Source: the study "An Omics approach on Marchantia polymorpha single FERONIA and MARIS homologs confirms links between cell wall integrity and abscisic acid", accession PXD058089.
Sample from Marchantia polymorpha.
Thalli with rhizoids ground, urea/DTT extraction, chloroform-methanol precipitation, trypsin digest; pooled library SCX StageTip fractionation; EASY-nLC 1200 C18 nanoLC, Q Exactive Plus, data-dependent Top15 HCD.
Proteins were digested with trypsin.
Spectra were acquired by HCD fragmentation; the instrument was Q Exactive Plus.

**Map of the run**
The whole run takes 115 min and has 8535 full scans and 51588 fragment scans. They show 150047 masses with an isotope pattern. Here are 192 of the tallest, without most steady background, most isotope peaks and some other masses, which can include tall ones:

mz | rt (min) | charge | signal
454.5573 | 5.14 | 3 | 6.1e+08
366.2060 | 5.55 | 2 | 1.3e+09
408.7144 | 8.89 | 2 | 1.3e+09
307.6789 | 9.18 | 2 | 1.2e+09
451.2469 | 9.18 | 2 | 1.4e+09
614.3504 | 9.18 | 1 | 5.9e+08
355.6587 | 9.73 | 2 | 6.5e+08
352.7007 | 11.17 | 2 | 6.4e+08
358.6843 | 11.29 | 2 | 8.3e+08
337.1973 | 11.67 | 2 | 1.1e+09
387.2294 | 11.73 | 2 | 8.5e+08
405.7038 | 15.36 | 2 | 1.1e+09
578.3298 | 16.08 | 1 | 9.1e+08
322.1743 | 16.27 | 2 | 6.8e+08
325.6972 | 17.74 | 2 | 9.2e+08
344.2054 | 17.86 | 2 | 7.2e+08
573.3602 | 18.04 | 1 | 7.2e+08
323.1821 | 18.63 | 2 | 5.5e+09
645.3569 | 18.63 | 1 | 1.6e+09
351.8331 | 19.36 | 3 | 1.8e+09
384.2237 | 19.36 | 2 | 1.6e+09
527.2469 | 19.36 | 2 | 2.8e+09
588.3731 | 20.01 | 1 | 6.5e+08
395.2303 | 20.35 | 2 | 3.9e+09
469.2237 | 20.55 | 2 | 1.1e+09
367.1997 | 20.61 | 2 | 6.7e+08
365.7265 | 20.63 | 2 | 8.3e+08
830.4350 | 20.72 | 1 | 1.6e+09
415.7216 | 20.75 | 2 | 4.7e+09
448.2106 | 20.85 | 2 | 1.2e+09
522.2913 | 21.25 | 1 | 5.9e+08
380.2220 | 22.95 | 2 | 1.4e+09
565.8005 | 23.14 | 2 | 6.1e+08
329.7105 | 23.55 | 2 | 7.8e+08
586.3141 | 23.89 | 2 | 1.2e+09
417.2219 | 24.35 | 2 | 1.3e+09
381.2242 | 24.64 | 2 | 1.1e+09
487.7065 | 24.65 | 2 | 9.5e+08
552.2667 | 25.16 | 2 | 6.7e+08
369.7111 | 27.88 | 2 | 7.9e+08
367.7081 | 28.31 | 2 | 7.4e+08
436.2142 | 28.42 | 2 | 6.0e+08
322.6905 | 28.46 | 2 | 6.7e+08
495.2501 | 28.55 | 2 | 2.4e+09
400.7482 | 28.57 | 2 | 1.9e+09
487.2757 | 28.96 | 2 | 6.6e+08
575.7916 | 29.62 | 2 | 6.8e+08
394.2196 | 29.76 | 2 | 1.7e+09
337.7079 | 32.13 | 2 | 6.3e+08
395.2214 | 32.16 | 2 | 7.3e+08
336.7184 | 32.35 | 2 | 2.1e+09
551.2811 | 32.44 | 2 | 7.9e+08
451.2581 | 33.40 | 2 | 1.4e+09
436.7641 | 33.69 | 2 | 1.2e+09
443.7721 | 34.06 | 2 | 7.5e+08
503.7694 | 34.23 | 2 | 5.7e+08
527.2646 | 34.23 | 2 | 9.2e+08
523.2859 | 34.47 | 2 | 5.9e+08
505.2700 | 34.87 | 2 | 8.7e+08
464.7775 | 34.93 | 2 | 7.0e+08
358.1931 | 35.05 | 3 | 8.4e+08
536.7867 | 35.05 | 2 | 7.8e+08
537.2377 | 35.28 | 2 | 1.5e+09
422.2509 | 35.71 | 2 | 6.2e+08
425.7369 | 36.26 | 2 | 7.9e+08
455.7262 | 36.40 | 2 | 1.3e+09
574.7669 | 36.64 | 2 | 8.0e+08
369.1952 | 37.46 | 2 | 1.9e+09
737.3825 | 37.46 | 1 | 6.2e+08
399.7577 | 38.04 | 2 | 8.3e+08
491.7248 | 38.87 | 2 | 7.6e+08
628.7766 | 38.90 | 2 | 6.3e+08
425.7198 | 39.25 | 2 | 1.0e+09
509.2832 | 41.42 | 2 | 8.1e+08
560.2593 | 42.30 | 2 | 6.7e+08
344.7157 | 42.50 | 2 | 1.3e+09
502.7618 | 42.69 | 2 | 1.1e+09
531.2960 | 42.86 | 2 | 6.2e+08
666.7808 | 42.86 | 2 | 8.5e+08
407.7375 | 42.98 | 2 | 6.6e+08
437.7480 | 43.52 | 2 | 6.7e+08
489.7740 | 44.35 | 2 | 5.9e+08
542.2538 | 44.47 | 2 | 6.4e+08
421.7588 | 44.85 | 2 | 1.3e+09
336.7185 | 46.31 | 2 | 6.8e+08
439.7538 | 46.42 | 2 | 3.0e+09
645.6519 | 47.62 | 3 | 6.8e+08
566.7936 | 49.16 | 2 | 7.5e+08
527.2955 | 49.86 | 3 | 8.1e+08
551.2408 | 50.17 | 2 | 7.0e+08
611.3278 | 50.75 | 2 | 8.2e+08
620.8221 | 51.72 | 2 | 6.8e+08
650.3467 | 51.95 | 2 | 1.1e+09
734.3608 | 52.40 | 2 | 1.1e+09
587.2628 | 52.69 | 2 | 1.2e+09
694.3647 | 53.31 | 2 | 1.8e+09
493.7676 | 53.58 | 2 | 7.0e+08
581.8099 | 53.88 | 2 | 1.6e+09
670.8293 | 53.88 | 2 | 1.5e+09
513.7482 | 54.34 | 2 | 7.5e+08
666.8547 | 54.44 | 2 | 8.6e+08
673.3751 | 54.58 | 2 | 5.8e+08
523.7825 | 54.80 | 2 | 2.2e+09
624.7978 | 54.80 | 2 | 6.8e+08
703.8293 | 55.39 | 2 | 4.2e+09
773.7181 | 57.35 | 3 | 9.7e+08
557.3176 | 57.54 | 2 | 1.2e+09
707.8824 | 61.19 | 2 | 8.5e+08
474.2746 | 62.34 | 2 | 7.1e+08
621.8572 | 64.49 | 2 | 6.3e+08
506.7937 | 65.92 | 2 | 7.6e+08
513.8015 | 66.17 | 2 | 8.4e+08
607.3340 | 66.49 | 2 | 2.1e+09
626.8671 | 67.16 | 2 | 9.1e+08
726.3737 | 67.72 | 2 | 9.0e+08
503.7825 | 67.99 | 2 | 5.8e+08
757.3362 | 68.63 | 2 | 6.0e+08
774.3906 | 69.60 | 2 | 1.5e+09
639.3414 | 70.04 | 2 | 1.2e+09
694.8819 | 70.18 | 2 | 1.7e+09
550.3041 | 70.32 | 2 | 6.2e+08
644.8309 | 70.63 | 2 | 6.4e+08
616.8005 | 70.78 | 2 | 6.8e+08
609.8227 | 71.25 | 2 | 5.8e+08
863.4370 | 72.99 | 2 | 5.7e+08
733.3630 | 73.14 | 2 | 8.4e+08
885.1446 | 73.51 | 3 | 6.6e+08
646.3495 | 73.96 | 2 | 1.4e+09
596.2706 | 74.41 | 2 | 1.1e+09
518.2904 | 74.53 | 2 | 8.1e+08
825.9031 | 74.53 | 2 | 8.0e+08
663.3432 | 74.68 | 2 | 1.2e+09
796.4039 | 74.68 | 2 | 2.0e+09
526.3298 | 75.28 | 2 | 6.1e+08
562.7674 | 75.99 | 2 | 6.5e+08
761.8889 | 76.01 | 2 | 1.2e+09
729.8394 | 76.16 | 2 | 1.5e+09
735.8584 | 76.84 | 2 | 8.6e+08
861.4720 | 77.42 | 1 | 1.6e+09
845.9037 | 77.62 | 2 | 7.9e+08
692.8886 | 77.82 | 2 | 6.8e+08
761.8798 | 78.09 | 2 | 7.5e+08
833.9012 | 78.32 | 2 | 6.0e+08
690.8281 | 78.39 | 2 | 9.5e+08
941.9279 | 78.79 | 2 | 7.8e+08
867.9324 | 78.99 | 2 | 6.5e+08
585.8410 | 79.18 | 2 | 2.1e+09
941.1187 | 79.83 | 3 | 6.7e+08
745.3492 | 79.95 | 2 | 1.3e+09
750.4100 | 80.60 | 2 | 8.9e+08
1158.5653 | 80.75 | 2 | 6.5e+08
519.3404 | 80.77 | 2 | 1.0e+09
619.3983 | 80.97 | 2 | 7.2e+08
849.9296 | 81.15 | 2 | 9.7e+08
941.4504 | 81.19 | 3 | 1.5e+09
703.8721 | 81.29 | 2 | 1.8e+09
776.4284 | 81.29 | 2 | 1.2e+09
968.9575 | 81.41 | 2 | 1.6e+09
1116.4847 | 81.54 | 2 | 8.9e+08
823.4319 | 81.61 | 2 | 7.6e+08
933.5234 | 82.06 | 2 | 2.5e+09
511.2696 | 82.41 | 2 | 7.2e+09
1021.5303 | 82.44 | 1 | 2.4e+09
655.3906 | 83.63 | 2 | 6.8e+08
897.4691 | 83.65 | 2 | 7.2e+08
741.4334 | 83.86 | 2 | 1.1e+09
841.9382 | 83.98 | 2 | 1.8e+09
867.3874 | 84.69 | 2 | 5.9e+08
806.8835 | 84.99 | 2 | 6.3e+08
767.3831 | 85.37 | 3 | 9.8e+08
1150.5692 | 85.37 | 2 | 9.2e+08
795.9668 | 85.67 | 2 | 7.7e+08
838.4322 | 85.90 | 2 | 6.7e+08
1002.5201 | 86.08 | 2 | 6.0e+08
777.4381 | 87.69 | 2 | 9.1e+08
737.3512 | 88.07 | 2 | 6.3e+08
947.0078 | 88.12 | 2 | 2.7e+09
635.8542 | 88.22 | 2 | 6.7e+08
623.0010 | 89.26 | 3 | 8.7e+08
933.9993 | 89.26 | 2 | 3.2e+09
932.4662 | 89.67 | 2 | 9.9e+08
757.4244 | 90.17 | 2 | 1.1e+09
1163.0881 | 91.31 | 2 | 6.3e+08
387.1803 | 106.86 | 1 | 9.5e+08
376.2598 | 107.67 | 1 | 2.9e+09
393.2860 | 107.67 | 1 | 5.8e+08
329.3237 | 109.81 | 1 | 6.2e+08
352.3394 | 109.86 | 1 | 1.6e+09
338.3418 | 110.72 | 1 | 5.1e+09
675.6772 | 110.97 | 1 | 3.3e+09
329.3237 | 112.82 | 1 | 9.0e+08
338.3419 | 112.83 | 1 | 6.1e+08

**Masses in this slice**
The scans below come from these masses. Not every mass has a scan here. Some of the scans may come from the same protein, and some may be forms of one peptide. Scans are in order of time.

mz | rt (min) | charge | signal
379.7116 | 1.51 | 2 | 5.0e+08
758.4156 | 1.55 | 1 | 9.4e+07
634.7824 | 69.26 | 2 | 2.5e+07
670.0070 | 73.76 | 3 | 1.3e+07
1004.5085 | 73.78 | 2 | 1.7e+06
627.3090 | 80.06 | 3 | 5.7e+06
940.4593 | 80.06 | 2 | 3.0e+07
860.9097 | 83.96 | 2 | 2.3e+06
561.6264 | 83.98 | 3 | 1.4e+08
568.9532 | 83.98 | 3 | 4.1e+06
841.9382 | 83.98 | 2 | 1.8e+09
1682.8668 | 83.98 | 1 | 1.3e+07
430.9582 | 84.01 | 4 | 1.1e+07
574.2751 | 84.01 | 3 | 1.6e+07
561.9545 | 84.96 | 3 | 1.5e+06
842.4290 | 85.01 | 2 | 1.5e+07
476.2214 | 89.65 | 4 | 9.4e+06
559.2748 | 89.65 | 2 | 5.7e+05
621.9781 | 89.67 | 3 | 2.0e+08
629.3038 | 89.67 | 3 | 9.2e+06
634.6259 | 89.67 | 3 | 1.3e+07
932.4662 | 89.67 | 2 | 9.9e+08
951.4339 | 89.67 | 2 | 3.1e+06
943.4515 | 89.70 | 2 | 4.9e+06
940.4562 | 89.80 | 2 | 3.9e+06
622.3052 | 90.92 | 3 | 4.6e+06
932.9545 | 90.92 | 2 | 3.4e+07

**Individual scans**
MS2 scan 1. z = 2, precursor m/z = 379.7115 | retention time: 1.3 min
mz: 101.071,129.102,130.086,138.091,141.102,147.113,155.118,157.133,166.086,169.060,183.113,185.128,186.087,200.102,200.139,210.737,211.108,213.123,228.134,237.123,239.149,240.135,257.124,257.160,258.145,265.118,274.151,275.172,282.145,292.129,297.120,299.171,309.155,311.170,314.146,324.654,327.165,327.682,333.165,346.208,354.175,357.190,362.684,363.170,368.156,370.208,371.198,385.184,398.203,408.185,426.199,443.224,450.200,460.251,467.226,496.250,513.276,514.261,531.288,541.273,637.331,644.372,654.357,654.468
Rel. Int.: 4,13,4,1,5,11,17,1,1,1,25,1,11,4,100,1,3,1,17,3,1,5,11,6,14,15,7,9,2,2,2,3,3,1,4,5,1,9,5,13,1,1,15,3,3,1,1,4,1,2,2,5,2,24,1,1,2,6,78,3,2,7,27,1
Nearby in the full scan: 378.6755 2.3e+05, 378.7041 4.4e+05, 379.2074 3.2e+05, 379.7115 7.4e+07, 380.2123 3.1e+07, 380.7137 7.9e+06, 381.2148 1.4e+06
ID: NLANAQK, 99%
Annotated peaks: 101.071 (imm. Q), 129.102 (y(1)-H2O), 130.086 (y(1)-NH3), 147.113 (y(1)), 157.133 (internal LA-CO), 185.128 (internal LA), 186.087 (internal AN), 200.102 (internal AQ), 200.139 (a(2)), 211.108 (b(2)-NH3), 228.134 (b(2)), 257.124 (internal ANA), 257.160 (y(2)-H2O), 258.145 (y(2)-NH3), 275.172 (y(2)), 282.145 (b(3)-NH3), 299.171 (b(3)), 314.146 (internal NAQ), 346.208 (y(3)), 370.208 (internal LANA), 371.198 (prec-NH3²⁺), 385.184 (internal ANAQ), 443.224 (y(4)-NH3), 460.251 (y(4)), 467.226 (b(5)-NH3), 514.261 (y(5)-NH3), 531.288 (y(5)), 644.372 (y(6))

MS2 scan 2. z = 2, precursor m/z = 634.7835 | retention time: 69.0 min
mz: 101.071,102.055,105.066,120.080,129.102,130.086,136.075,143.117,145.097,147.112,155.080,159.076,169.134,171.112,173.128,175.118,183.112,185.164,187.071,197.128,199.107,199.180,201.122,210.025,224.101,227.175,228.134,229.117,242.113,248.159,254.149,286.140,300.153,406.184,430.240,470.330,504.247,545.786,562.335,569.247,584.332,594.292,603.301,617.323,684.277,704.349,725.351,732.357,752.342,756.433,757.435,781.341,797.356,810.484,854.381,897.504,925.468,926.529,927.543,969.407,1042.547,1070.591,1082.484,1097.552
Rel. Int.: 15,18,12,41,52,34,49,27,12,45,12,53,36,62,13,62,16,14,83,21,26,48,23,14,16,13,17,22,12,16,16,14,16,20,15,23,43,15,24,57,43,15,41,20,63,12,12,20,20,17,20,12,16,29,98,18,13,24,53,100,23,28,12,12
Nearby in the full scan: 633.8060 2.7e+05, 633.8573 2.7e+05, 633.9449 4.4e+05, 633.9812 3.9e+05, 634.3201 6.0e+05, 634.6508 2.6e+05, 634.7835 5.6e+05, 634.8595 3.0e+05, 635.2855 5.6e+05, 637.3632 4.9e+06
ID: DALDGLDYAC[Carbamidomethyl]R, 99%
Annotated peaks: 136.075 (imm. Y), 159.076 (a(2)), 175.118 (y(1)), 187.071 (b(2)), 286.140 (internal LDG), 300.153 (b(3)), 406.184 (y(3)), 569.247 (y(4)), 684.277 (y(5)), 797.356 (y(6)), 854.381 (y(7)), 969.407 (y(8)), 1082.484 (y(9))

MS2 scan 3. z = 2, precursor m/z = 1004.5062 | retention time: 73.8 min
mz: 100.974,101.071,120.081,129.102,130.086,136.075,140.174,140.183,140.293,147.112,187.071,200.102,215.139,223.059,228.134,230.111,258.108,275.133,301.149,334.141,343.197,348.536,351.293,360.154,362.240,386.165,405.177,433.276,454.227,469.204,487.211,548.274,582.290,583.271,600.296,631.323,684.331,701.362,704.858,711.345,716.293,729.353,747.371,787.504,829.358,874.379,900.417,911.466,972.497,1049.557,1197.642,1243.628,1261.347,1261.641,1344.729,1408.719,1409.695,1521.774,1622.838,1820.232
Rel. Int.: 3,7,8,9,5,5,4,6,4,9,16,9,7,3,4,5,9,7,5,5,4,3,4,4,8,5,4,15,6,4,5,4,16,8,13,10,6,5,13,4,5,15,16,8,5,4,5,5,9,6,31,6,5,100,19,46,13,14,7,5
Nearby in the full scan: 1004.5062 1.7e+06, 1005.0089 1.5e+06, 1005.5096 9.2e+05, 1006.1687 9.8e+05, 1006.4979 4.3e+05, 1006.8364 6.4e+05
ID: GEAQTLFPDM[Oxidation]DQLIASKK, 99%
Annotated peaks: 101.071 (imm. Q), 120.081 (imm. F), 129.102 (y(1)-H2O), 130.086 (y(1)-NH3), 147.112 (y(1)), 187.071 (b(2)), 200.102 (internal AQ), 215.139 (internal TL), 230.111 (a(3)), 258.108 (b(3)), 301.149 (internal AQT), 343.197 (internal QTL), 360.154 (internal FPD), 362.240 (y(3)), 386.165 (b(4)), 433.276 (y(4)), 469.204 (b(5)-H2O), 487.211 (b(5)), 582.290 (b(6)-H2O), 583.271 (b(6)-NH3), 600.296 (b(6)), 631.323 (y(11)²⁺), 704.858 (y(12)²⁺), 716.293 (internal PDM[Oxidation]DQL), 729.353 (b(7)-H2O), 747.371 (b(7)), 787.504 (y(7)), 911.466 (y(16)²⁺), 972.497 (prec-CH4SO²⁺), 1049.557 (y(9)), 1197.642 (y(11)-CH4SO), 1243.628 (y(11)-H2O), 1261.641 (y(11)), 1408.719 (y(12)), 1521.774 (y(13)), 1622.838 (y(14))

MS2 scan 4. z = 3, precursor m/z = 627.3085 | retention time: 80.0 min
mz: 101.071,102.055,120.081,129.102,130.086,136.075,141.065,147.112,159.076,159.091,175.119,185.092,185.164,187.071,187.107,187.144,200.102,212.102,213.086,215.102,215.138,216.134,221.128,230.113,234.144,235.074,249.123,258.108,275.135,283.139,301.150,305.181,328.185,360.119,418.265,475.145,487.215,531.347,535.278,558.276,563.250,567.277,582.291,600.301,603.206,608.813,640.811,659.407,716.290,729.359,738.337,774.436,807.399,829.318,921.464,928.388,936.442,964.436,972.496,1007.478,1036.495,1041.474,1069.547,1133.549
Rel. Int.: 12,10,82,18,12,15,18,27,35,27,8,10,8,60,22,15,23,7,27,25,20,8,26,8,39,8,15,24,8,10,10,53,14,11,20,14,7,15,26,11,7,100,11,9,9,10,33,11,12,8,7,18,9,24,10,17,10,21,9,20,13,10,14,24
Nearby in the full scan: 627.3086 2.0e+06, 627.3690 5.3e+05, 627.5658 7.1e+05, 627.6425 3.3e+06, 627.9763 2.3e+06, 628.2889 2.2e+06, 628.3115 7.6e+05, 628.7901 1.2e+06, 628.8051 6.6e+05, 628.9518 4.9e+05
Relative to scan 3, this peptide measures about 128.09 Da lighter. The peaks in common include that scan's b(2), b(3), b(5), b(6) and y(1). Shifted by that mass: scan 3's y(3) to 234.144 (y(2) here), y(4) to 305.181 (y(3) here), y(7) to 659.407 (y(6) here), y(9) to 921.464 (y(8) here), y(11) to 1133.549 (y(10) here).
ID: GEAQTLFPDM[Oxidation]DQLIASK, 99%
Annotated peaks: 101.071 (imm. Q), 102.055 (imm. E), 120.081 (imm. F), 129.102 (y(1)-H2O), 130.086 (y(1)-NH3), 147.112 (y(1)), 159.076 (a(2)), 185.092 (internal PD-CO), 187.071 (b(2)), 187.144 (internal TL-CO), 200.102 (internal AQ), 213.086 (internal PD), 215.138 (internal TL), 216.134 (y(2)-H2O), 230.113 (a(3)), 234.144 (y(2)), 258.108 (b(3)), 283.139 (internal AQT-H2O), 301.150 (internal AQT), 305.181 (y(3)), 360.119 (internal PDM[Oxidation]), 418.265 (y(4)), 475.145 (internal PDM[Oxidation]D), 487.215 (b(5)), 531.347 (y(5)), 535.278 (y(10)-CH4SO²⁺), 558.276 (y(10)-H2O²⁺), 567.277 (y(10)²⁺), 582.291 (b(6)-H2O), 600.301 (b(6)), 603.206 (internal PDM[Oxidation]DQ), 608.813 (y(11)-CH4SO²⁺), 640.811 (y(11)²⁺), 659.407 (y(6)), 716.290 (internal PDM[Oxidation]DQL), 729.359 (b(7)-H2O), 774.436 (y(7)), 921.464 (y(8)), 972.496 (y(9)-CH4SO), 1036.495 (y(9)), 1069.547 (y(10)-CH4SO), 1133.549 (y(10))

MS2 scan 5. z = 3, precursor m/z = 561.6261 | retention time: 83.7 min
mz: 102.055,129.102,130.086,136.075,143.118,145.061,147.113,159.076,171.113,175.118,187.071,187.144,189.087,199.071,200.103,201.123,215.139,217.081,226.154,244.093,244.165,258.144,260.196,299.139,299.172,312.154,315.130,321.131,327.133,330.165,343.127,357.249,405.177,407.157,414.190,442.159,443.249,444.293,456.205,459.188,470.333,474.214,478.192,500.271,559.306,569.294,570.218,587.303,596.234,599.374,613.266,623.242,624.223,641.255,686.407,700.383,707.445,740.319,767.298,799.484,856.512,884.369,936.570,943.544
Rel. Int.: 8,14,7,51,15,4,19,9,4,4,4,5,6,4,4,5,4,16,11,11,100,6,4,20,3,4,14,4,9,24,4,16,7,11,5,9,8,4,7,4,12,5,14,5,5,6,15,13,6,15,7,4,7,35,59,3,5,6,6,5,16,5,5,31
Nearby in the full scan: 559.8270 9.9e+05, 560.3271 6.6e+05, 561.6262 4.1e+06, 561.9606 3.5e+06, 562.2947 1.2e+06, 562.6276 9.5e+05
ID: YYDQAVSGISEIIPK, 99%
Annotated peaks: 102.055 (imm. E), 129.102 (y(1)-H2O), 130.086 (y(1)-NH3), 136.075 (imm. Y), 143.118 (internal AV-CO), 145.061 (internal SG), 147.113 (y(1)), 171.113 (internal AV), 189.087 (internal SE-CO), 199.071 (internal SE-H2O), 200.103 (internal QA), 201.123 (internal IS), 217.081 (internal SE), 226.154 (y(2)-H2O), 244.093 (internal DQ), 244.165 (y(2)), 258.144 (internal AVS), 299.139 (a(2)), 299.172 (internal QAV), 312.154 (internal ISE-H2O), 315.130 (internal DQA), 327.133 (b(2)), 330.165 (internal ISE), 357.249 (y(3)), 407.157 (internal YDQ), 442.159 (b(3)), 443.249 (internal ISEI), 470.333 (y(4)), 478.192 (internal YDQA), 570.218 (b(4)), 599.374 (y(5)), 623.242 (b(5)-H2O), 624.223 (b(5)-NH3), 641.255 (b(5)), 686.407 (y(6)), 740.319 (b(6)), 799.484 (y(7)), 856.512 (y(8)), 884.369 (b(8)), 943.544 (y(9))

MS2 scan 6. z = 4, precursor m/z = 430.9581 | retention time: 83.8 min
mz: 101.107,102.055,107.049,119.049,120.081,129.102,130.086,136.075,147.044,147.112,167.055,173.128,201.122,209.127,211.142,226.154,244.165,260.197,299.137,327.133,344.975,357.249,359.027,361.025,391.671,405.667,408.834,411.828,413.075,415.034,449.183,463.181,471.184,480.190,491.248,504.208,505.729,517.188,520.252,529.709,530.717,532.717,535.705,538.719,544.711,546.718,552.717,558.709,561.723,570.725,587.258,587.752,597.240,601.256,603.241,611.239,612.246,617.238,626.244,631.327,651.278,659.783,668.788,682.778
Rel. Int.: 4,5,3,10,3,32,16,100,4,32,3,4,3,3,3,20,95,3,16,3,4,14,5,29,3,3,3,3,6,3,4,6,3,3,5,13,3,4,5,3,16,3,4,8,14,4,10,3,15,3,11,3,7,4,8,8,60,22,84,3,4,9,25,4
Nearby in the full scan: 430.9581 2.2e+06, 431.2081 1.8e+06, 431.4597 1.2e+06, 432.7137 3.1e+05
ID: YYDQAVSGISEIIPK, carrying a calcium ion in place of two protons (+37.947 Da) at an undetermined site, 40%; alternatively something else, 60%
Annotated peaks: 101.107 (imm. K), 129.102 (y(1)-H2O), 130.086 (y(1)-NH3), 136.075 (imm. Y), 147.112 (y(1)), 226.154 (y(2)-H2O), 244.165 (y(2)), 299.137 (a(2)), 327.133 (b(2)), 357.249 (y(3)), 491.248 (y(9)²⁺), 631.327 (y(12)-H2O²⁺)

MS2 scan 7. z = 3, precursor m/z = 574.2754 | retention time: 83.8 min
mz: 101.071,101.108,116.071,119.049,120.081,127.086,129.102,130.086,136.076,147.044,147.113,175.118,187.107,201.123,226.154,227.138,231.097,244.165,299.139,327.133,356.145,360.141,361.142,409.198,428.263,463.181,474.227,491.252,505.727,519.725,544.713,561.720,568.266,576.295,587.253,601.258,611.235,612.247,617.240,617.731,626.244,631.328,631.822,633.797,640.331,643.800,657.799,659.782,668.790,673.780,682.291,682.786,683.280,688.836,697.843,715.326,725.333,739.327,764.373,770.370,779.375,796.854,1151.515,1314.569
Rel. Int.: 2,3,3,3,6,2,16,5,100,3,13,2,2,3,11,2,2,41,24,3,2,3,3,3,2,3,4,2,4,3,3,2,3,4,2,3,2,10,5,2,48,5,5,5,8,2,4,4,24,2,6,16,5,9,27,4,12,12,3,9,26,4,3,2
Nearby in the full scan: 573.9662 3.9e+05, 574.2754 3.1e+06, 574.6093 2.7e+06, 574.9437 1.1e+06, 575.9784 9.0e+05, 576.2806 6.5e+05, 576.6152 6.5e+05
Relative to scan 5, the neutral mass is about 37.95 Da heavier. Shared peaks include that scan's b(2), y(1) and y(2).
ID: YYDQAVSGISEIIPK + a calcium ion in place of two protons (+37.947 Da) (site open), 90%
Annotated peaks: 101.071 (imm. Q), 101.108 (imm. K), 129.102 (y(1)-H2O), 130.086 (y(1)-NH3), 136.076 (imm. Y), 147.113 (y(1)), 187.107 (internal VS), 201.123 (internal IS), 226.154 (y(2)-H2O), 227.138 (y(2)-NH3), 244.165 (y(2)), 299.139 (a(2)), 327.133 (b(2)), 491.252 (y(9)²⁺), 568.266 (prec-H2O³⁺), 631.328 (y(12)-H2O²⁺), 631.822 (y(12)-NH3²⁺), 640.331 (y(12)²⁺), 688.836 (y(13)-H2O²⁺), 697.843 (y(13)²⁺), 770.370 (y(14)-H2O²⁺), 779.375 (y(14)²⁺)

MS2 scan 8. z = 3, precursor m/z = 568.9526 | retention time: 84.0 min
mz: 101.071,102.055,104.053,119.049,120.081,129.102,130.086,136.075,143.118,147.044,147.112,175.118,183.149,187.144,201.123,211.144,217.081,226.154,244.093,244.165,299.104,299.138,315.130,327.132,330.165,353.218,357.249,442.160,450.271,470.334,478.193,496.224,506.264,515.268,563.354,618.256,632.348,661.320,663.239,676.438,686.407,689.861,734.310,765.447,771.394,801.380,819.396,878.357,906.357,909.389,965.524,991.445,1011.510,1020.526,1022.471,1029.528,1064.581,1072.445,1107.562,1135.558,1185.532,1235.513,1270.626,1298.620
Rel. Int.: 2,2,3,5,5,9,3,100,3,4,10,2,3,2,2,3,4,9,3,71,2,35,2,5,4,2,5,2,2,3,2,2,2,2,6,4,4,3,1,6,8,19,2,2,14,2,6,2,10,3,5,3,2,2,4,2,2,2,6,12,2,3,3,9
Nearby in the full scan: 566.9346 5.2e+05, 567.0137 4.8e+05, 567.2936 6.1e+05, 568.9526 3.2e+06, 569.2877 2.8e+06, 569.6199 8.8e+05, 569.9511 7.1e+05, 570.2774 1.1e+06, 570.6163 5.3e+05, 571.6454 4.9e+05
ID: unidentified

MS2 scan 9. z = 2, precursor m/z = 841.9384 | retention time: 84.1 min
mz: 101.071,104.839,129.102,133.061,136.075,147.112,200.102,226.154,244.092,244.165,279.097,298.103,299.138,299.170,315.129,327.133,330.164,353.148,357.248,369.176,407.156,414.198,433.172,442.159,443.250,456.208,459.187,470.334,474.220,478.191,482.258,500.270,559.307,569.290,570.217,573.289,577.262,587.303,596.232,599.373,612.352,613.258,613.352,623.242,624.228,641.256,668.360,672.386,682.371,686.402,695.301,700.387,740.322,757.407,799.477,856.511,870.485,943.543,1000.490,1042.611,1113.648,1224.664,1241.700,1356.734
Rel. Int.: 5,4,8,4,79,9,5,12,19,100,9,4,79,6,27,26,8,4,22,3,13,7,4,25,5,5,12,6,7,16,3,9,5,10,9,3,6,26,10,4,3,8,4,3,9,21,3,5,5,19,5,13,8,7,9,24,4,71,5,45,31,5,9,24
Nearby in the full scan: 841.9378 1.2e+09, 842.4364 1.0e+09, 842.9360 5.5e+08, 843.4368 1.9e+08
The same neutral mass as scan 5, in a different charge state and at about the same time. The peaks in common include that scan's y(1), y(2), y(3), y(4), y(5), y(6), y(8) and y(9).
ID: YYDQAVSGISEIIPK, 99%
Annotated peaks: 101.071 (imm. Q), 129.102 (y(1)-H2O), 136.075 (imm. Y), 147.112 (y(1)), 200.102 (internal QA), 226.154 (y(2)-H2O), 244.092 (internal DQ), 244.165 (y(2)), 279.097 (internal YD), 299.138 (a(2)), 299.170 (internal QAV), 315.129 (internal DQA), 327.133 (b(2)), 330.164 (internal ISE), 357.248 (y(3)), 407.156 (internal YDQ), 414.198 (internal DQAV), 442.159 (b(3)), 443.250 (internal ISEI), 470.334 (y(4)), 478.191 (internal YDQA), 570.217 (b(4)), 599.373 (y(5)), 612.352 (y(12)-H2O²⁺), 613.258 (a(5)), 623.242 (b(5)-H2O), 624.228 (b(5)-NH3), 641.256 (b(5)), 686.402 (y(6)), 740.322 (b(6)), 856.511 (y(8)), 943.543 (y(9)), 1042.611 (y(10)), 1113.648 (y(11)), 1241.700 (y(12)), 1356.734 (y(13))

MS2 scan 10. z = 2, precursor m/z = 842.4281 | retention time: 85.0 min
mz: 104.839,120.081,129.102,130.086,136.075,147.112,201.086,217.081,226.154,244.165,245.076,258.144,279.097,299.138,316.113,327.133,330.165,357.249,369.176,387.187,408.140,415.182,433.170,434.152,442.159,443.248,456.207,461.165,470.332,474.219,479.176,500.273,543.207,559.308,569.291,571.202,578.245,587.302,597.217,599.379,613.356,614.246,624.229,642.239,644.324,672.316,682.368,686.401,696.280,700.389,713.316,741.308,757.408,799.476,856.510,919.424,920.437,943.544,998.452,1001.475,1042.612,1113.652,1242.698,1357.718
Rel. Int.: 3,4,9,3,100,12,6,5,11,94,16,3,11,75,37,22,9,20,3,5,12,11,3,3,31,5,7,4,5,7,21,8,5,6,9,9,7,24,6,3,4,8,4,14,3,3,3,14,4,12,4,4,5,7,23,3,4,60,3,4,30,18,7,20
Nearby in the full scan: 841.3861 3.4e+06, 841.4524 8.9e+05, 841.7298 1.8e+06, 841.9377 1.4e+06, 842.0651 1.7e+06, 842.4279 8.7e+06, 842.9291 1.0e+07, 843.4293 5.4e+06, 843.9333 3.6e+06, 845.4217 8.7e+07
Compared with scan 9, this peptide measures about 0.98 Da heavier. The peaks in common include scan 9's y(3), y(4), y(5), y(6), y(8), y(9), y(10) and y(11). Moved by the same mass: scan 9's b(4) to 571.202, b(5) to 642.239, b(6) to 741.308, y(12) to 1242.698, y(13) to 1357.718.
ID: YYDQ[Deamidated]AVSGISEIIPK, 99%
Annotated peaks: 129.102 (y(1)-H2O), 130.086 (y(1)-NH3), 136.075 (imm. Y), 147.112 (y(1)), 201.086 (internal Q[Deamidated]A), 217.081 (internal SE), 226.154 (y(2)-H2O), 244.165 (y(2)), 245.076 (internal DQ[Deamidated]), 258.144 (internal AVS), 279.097 (internal YD), 299.138 (a(2)), 316.113 (internal DQ[Deamidated]A), 327.133 (b(2)), 330.165 (internal ISE), 357.249 (y(3)), 387.187 (internal Q[Deamidated]AVS), 408.140 (internal YDQ[Deamidated]), 415.182 (internal DQ[Deamidated]AV), 442.159 (b(3)), 443.248 (internal ISEI), 470.332 (y(4)), 479.176 (internal YDQ[Deamidated]A), 543.207 (a(4)), 571.202 (b(4)), 599.379 (y(5)), 614.246 (a(5)), 624.229 (b(5)-H2O), 642.239 (b(5)), 686.401 (y(6)), 713.316 (a(6)), 741.308 (b(6)), 856.510 (y(8)), 943.544 (y(9)), 998.452 (b(9)), 1042.612 (y(10)), 1113.652 (y(11)), 1242.698 (y(12)), 1357.718 (y(13))

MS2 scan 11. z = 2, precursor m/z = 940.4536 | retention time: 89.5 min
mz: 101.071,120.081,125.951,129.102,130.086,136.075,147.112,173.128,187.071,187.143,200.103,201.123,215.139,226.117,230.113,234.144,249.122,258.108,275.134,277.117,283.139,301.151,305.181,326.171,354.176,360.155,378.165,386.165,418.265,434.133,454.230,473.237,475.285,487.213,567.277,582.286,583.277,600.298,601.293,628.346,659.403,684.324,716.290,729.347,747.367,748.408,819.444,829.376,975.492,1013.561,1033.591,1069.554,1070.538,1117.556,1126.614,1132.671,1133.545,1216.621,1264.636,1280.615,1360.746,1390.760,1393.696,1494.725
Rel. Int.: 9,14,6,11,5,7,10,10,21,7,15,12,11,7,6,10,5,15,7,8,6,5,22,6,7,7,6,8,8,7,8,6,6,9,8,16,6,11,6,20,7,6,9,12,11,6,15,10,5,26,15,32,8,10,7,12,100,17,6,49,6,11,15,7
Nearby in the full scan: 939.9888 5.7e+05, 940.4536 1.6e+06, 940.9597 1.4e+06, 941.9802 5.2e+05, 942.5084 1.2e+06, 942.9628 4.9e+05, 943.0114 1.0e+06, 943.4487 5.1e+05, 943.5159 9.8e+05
The same neutral mass as scan 4, at another charge, but 10 min later. Recurring here: that scan's b(6), y(1), y(2), y(3), y(4), y(6), y(10) and y(10)²⁺.
ID: GEAQTLFPDM[Oxidation]DQLIASK, 90%
Annotated peaks: 101.071 (imm. Q), 120.081 (imm. F), 129.102 (y(1)-H2O), 130.086 (y(1)-NH3), 147.112 (y(1)), 187.071 (b(2)), 187.143 (internal TL-CO), 200.103 (internal AQ), 215.139 (internal TL), 230.113 (a(3)), 234.144 (y(2)), 258.108 (b(3)), 283.139 (internal AQT-H2O), 301.151 (internal AQT), 305.181 (y(3)), 360.155 (internal FPD), 386.165 (b(4)), 418.265 (y(4)), 473.237 (internal LFPD), 487.213 (b(5)), 567.277 (y(10)²⁺), 582.286 (b(6)-H2O), 583.277 (b(6)-NH3), 600.298 (b(6)), 659.403 (y(6)), 716.290 (internal PDM[Oxidation]DQL), 729.347 (b(7)-H2O), 747.367 (b(7)), 1069.554 (y(10)-CH4SO), 1133.545 (y(10)), 1216.621 (y(11)-CH4SO), 1280.615 (y(11)), 1393.696 (y(12))

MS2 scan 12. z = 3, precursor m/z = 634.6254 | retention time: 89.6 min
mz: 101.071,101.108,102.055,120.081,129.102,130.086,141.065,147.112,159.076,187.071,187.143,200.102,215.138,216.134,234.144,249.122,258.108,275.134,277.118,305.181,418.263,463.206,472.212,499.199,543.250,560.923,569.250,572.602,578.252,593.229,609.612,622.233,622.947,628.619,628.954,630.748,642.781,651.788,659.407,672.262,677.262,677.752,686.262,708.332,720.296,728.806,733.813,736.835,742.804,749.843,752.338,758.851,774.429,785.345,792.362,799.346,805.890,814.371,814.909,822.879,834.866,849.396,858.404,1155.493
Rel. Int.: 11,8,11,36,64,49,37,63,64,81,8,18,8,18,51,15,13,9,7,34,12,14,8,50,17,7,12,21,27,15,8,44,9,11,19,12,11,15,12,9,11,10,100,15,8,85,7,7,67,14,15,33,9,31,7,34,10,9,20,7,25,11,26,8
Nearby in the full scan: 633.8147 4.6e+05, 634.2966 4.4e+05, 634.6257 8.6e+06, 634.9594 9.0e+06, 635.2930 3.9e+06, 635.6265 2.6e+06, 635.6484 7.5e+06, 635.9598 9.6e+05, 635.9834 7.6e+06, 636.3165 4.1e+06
Compared with scan 4, the neutral mass is about 21.95 Da heavier. Recurring here: scan 4's b(2), b(3), y(1), y(2), y(3), y(4), y(6) and y(7). Shifted by that mass, divided by the ion's charge: that scan's y(10) to 1155.493, y(10)²⁺ to 578.252, y(11)²⁺ to 651.788.
ID: GEAQTLFPDMDQLIASK, carrying a calcium ion in place of two protons (+37.947 Da) at an undetermined site, 90%
Annotated peaks: 101.071 (imm. Q), 101.108 (imm. K), 102.055 (imm. E), 120.081 (imm. F), 129.102 (y(1)-H2O), 130.086 (y(1)-NH3), 147.112 (y(1)), 159.076 (a(2)), 187.071 (b(2)), 187.143 (internal TL-CO), 200.102 (internal AQ), 215.138 (internal TL), 216.134 (y(2)-H2O), 234.144 (y(2)), 258.108 (b(3)), 305.181 (y(3)), 418.263 (y(4)), 569.250 (y(10)-H2O²⁺), 572.602 (y(15)³⁺), 578.252 (y(10)²⁺), 628.619 (prec-H2O³⁺), 628.954 (prec-NH3³⁺), 642.781 (y(11)-H2O²⁺), 651.788 (y(11)²⁺), 659.407 (y(6)), 708.332 (y(12)²⁺), 749.843 (y(13)-H2O²⁺), 758.851 (y(13)²⁺), 774.429 (y(7)), 814.371 (y(14)-NH3²⁺), 822.879 (y(14)²⁺), 849.396 (y(15)-H2O²⁺), 858.404 (y(15)²⁺), 1155.493 (y(10))

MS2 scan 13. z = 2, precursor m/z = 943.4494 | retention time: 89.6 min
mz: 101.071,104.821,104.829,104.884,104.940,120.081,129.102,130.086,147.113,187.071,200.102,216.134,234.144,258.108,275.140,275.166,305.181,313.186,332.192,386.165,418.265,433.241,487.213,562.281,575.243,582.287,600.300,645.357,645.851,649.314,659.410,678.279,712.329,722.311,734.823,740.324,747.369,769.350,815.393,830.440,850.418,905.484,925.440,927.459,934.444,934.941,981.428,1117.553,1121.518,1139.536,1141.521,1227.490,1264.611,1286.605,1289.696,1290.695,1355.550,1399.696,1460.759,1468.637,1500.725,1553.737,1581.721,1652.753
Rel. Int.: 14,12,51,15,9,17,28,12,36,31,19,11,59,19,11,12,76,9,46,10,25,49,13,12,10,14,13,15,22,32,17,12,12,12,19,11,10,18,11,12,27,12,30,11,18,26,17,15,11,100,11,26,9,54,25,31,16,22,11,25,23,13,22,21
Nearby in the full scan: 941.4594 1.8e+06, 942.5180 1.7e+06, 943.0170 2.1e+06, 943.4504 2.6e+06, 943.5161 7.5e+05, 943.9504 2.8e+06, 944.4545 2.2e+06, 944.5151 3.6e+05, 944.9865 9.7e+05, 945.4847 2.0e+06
Relative to scan 4, the neutral mass is about 5.98 Da heavier. Recurring here: that scan's b(3), b(5), b(6), y(1), y(2), y(3), y(4) and y(6). Shifted by that mass: scan 4's y(10) to 1139.536.
ID: GEAQTLFPDMDQLIASK, carrying a sodium ion in place of a proton (+21.982 Da) at an undetermined site, 90%
Annotated peaks: 101.071 (imm. Q), 120.081 (imm. F), 129.102 (y(1)-H2O), 130.086 (y(1)-NH3), 147.113 (y(1)), 187.071 (b(2)), 200.102 (internal AQ), 216.134 (y(2)-H2O), 234.144 (y(2)), 258.108 (b(3)), 305.181 (y(3)), 386.165 (b(4)), 418.265 (y(4)), 487.213 (b(5)), 582.287 (b(6)-H2O), 600.300 (b(6)), 659.410 (y(6)), 747.369 (b(7)), 850.418 (y(15)²⁺), 934.444 (prec-H2O²⁺), 934.941 (prec-NH3²⁺), 981.428 (b(9)), 1121.518 (y(10)-H2O), 1139.536 (y(10)), 1227.490 (b(11)), 1286.605 (y(11)), 1355.550 (b(12)), 1399.696 (y(12)), 1468.637 (b(13)), 1500.725 (y(13)), 1581.721 (b(14)), 1652.753 (b(15))

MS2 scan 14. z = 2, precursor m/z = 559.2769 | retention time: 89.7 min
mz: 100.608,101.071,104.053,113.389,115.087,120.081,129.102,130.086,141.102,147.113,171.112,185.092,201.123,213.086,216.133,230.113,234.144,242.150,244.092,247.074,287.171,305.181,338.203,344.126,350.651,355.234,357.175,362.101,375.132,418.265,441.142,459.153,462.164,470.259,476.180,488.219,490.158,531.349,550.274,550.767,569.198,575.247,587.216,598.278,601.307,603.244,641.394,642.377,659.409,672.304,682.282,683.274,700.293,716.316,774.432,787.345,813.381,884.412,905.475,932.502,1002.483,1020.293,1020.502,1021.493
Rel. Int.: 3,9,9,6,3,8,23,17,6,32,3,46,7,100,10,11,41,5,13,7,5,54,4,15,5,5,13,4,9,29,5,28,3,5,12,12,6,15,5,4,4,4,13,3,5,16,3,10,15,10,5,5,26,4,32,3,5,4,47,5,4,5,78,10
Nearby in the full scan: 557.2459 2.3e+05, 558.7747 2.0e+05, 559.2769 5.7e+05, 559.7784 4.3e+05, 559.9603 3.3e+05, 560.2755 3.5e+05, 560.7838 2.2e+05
Compared with scan 11, this peptide measures about 762.35 Da lighter. The peaks in common include scan 11's y(1), y(2), y(3), y(4) and y(6).
ID: PDMDQLIASK, 90%
Annotated peaks: 101.071 (imm. Q), 104.053 (imm. M), 129.102 (y(1)-H2O), 130.086 (y(1)-NH3), 147.113 (y(1)), 185.092 (a(2)), 213.086 (b(2)), 216.133 (y(2)-H2O), 234.144 (y(2)), 242.150 (internal QL), 244.092 (internal DQ), 247.074 (internal DM), 287.171 (y(3)-H2O), 305.181 (y(3)), 344.126 (b(3)), 355.234 (internal QLI), 357.175 (internal DQL), 362.101 (internal DMD), 375.132 (internal MDQ), 418.265 (y(4)), 441.142 (b(4)-H2O), 459.153 (b(4)), 470.259 (internal DQLI), 488.219 (internal MDQL), 490.158 (internal DMDQ), 531.349 (y(5)), 550.274 (prec-H2O²⁺), 550.767 (prec-NH3²⁺), 569.198 (b(5)-H2O), 587.216 (b(5)), 641.394 (y(6)-H2O), 642.377 (y(6)-NH3), 659.409 (y(6)), 672.304 (a(6)), 682.282 (b(6)-H2O), 683.274 (b(6)-NH3), 700.293 (b(6)), 774.432 (y(7)), 813.381 (b(7)), 884.412 (b(8)), 905.475 (y(8)), 1002.483 (y(9)-H2O), 1020.502 (y(9))

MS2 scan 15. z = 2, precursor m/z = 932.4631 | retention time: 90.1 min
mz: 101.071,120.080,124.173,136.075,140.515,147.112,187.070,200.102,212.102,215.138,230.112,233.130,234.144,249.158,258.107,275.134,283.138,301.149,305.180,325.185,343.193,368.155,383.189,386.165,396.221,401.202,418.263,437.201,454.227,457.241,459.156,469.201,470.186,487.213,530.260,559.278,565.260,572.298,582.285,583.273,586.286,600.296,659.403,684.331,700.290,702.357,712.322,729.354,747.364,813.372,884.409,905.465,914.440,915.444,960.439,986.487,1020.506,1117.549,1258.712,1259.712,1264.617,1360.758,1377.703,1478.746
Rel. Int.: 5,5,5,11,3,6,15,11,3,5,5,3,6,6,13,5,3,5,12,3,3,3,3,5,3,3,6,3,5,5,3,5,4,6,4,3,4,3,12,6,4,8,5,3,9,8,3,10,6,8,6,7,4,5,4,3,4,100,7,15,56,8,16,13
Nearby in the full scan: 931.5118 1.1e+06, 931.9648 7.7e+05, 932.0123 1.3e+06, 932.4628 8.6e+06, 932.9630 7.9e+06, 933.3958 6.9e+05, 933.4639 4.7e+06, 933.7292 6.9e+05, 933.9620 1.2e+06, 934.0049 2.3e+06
Relative to scan 11, the neutral mass is about 15.98 Da lighter. The peaks in common include scan 11's b(5), b(6), b(7), y(1), y(2), y(3), y(4) and y(6). Shifted by that mass, divided by the ion's charge: that scan's y(10) to 1117.549, y(10)²⁺ to 559.278, y(11) to 1264.617, y(12) to 1377.703.
ID: GEAQTLFPDMDQLIASK, 99%
Annotated peaks: 101.071 (imm. Q), 120.080 (imm. F), 147.112 (y(1)), 187.070 (b(2)), 200.102 (internal AQ), 215.138 (internal TL), 230.112 (a(3)), 234.144 (y(2)), 258.107 (b(3)), 283.138 (internal AQT-H2O), 301.149 (internal AQT), 305.180 (y(3)), 325.185 (internal QTL-H2O), 343.193 (internal QTL), 368.155 (b(4)-H2O), 386.165 (b(4)), 418.263 (y(4)), 469.201 (b(5)-H2O), 470.186 (b(5)-NH3), 487.213 (b(5)), 559.278 (y(10)²⁺), 572.298 (a(6)), 582.285 (b(6)-H2O), 583.273 (b(6)-NH3), 600.296 (b(6)), 659.403 (y(6)), 700.290 (internal PDMDQL), 729.354 (b(7)-H2O), 747.364 (b(7)), 905.465 (y(8)), 1020.506 (y(9)), 1117.549 (y(10)), 1264.617 (y(11)), 1377.703 (y(12)), 1478.746 (y(13))

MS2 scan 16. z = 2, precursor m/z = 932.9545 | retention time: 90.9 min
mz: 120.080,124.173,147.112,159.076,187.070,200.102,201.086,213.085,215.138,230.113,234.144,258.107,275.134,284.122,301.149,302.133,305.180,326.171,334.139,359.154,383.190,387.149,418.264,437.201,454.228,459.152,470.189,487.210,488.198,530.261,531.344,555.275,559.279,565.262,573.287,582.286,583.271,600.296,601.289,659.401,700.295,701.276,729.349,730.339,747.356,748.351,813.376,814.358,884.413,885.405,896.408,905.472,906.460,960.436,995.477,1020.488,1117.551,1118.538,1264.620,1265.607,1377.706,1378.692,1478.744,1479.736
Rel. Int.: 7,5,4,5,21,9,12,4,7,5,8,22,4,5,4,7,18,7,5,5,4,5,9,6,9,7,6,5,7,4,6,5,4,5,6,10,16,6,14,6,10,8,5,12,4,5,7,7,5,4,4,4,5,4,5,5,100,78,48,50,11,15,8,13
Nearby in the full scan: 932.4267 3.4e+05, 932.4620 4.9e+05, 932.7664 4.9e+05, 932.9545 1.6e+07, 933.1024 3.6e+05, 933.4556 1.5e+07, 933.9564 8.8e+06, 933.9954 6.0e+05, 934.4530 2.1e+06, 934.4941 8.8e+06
Against scan 15, the neutral mass is about 0.98 Da heavier. The peaks in common include scan 15's y(6), y(8), y(9), y(10), y(10)²⁺, y(11), y(12) and y(13). Shifted by that mass: scan 15's b(4) to 387.149, b(5) to 488.198, b(7) to 748.351.
ID: GEAQ[Deamidated]TLFPDMDQLIASK, 98%
Annotated peaks: 120.080 (imm. F), 147.112 (y(1)), 159.076 (a(2)), 187.070 (b(2)), 201.086 (internal EA), 213.085 (internal PD), 215.138 (internal TL), 230.113 (a(3)), 234.144 (y(2)), 258.107 (b(3)), 284.122 (internal AQ[Deamidated]T-H2O), 302.133 (internal AQ[Deamidated]T), 305.180 (y(3)), 359.154 (a(4)), 387.149 (b(4)), 418.264 (y(4)), 459.152 (internal PDMD), 470.189 (b(5)-H2O), 488.198 (b(5)), 531.344 (y(5)), 559.279 (y(10)²⁺), 583.271 (b(6)-H2O), 659.401 (y(6)), 700.295 (internal PDMDQL), 730.339 (b(7)-H2O), 748.351 (b(7)), 905.472 (y(8)), 960.436 (b(9)), 1020.488 (y(9)), 1117.551 (y(10)), 1264.620 (y(11)), 1377.706 (y(12)), 1478.744 (y(13)), 1479.736 (y(13) 13C)

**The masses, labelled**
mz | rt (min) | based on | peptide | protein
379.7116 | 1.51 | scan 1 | NLANAQK | Uncharacterized protein (A0A176WFB3)
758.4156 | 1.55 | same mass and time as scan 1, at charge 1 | NLANAQK | Uncharacterized protein (A0A176WFB3)
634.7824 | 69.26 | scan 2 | DALDGLDYAC[Carbamidomethyl]R | Uncharacterized protein (A0A176WFB3)
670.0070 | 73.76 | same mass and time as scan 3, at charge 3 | GEAQTLFPDM[Oxidation]DQLIASKK | Uncharacterized protein (A0A176WFB3)
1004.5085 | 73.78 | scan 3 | GEAQTLFPDM[Oxidation]DQLIASKK | Uncharacterized protein (A0A176WFB3)
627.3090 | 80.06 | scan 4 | GEAQTLFPDM[Oxidation]DQLIASK | Uncharacterized protein (A0A176WFB3)
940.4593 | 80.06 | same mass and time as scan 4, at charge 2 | GEAQTLFPDM[Oxidation]DQLIASK | Uncharacterized protein (A0A176WFB3)
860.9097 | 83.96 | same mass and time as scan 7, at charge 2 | YYDQAVSGISEIIPK plus a calcium ion in place of two protons (+37.947 Da), site not determined | Uncharacterized protein (A0A176WFB3)
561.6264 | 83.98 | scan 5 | YYDQAVSGISEIIPK | Uncharacterized protein (A0A176WFB3)
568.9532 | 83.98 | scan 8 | no label | -
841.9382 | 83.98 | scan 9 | YYDQAVSGISEIIPK | Uncharacterized protein (A0A176WFB3)
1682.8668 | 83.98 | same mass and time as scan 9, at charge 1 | YYDQAVSGISEIIPK | Uncharacterized protein (A0A176WFB3)
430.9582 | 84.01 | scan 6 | YYDQAVSGISEIIPK plus a calcium ion in place of two protons (+37.947 Da), site not determined (only a guess) | Uncharacterized protein (A0A176WFB3), if the peptide is right
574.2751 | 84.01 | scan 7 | YYDQAVSGISEIIPK with a calcium ion in place of two protons (+37.947 Da); the site is not settled | Uncharacterized protein (A0A176WFB3)
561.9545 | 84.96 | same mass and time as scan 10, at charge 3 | YYDQ[Deamidated]AVSGISEIIPK | Uncharacterized protein (A0A176WFB3)
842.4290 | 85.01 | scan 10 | YYDQ[Deamidated]AVSGISEIIPK | Uncharacterized protein (A0A176WFB3)
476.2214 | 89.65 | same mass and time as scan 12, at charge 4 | GEAQTLFPDMDQLIASK, carrying a calcium ion in place of two protons (+37.947 Da) at an undetermined site | Uncharacterized protein (A0A176WFB3)
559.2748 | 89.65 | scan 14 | PDMDQLIASK | Uncharacterized protein (A0A176WFB3)
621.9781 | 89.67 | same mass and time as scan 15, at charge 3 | GEAQTLFPDMDQLIASK | Uncharacterized protein (A0A176WFB3)
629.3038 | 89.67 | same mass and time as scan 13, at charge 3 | GEAQTLFPDMDQLIASK and a sodium ion in place of a proton (+21.982 Da), position not fixed by the fragments | Uncharacterized protein (A0A176WFB3)
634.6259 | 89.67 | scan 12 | GEAQTLFPDMDQLIASK, carrying a calcium ion in place of two protons (+37.947 Da) at an undetermined site | Uncharacterized protein (A0A176WFB3)
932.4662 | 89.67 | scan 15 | GEAQTLFPDMDQLIASK | Uncharacterized protein (A0A176WFB3)
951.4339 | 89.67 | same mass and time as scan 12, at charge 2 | GEAQTLFPDMDQLIASK and a calcium ion in place of two protons (+37.947 Da), position not fixed by the fragments | Uncharacterized protein (A0A176WFB3)
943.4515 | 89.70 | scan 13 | GEAQTLFPDMDQLIASK and a sodium ion in place of a proton (+21.982 Da), position not fixed by the fragments | Uncharacterized protein (A0A176WFB3)
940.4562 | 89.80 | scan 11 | GEAQTLFPDM[Oxidation]DQLIASK | Uncharacterized protein (A0A176WFB3)
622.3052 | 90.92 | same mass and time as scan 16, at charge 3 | GEAQ[Deamidated]TLFPDMDQLIASK | Uncharacterized protein (A0A176WFB3)
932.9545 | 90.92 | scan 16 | GEAQ[Deamidated]TLFPDMDQLIASK | Uncharacterized protein (A0A176WFB3)

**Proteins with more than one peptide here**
- Scans 1, 2, 3, 4, 5, 7, 9, 10, 11, 12, 13, 14, 15 and 16: 6 peptides of Uncharacterized protein (AXG93_2294s1090, A0A176WFB3). These scans cover residues 157-174, 191-201 and 204-225 of its 227 residues. Scan 6 may belong here too.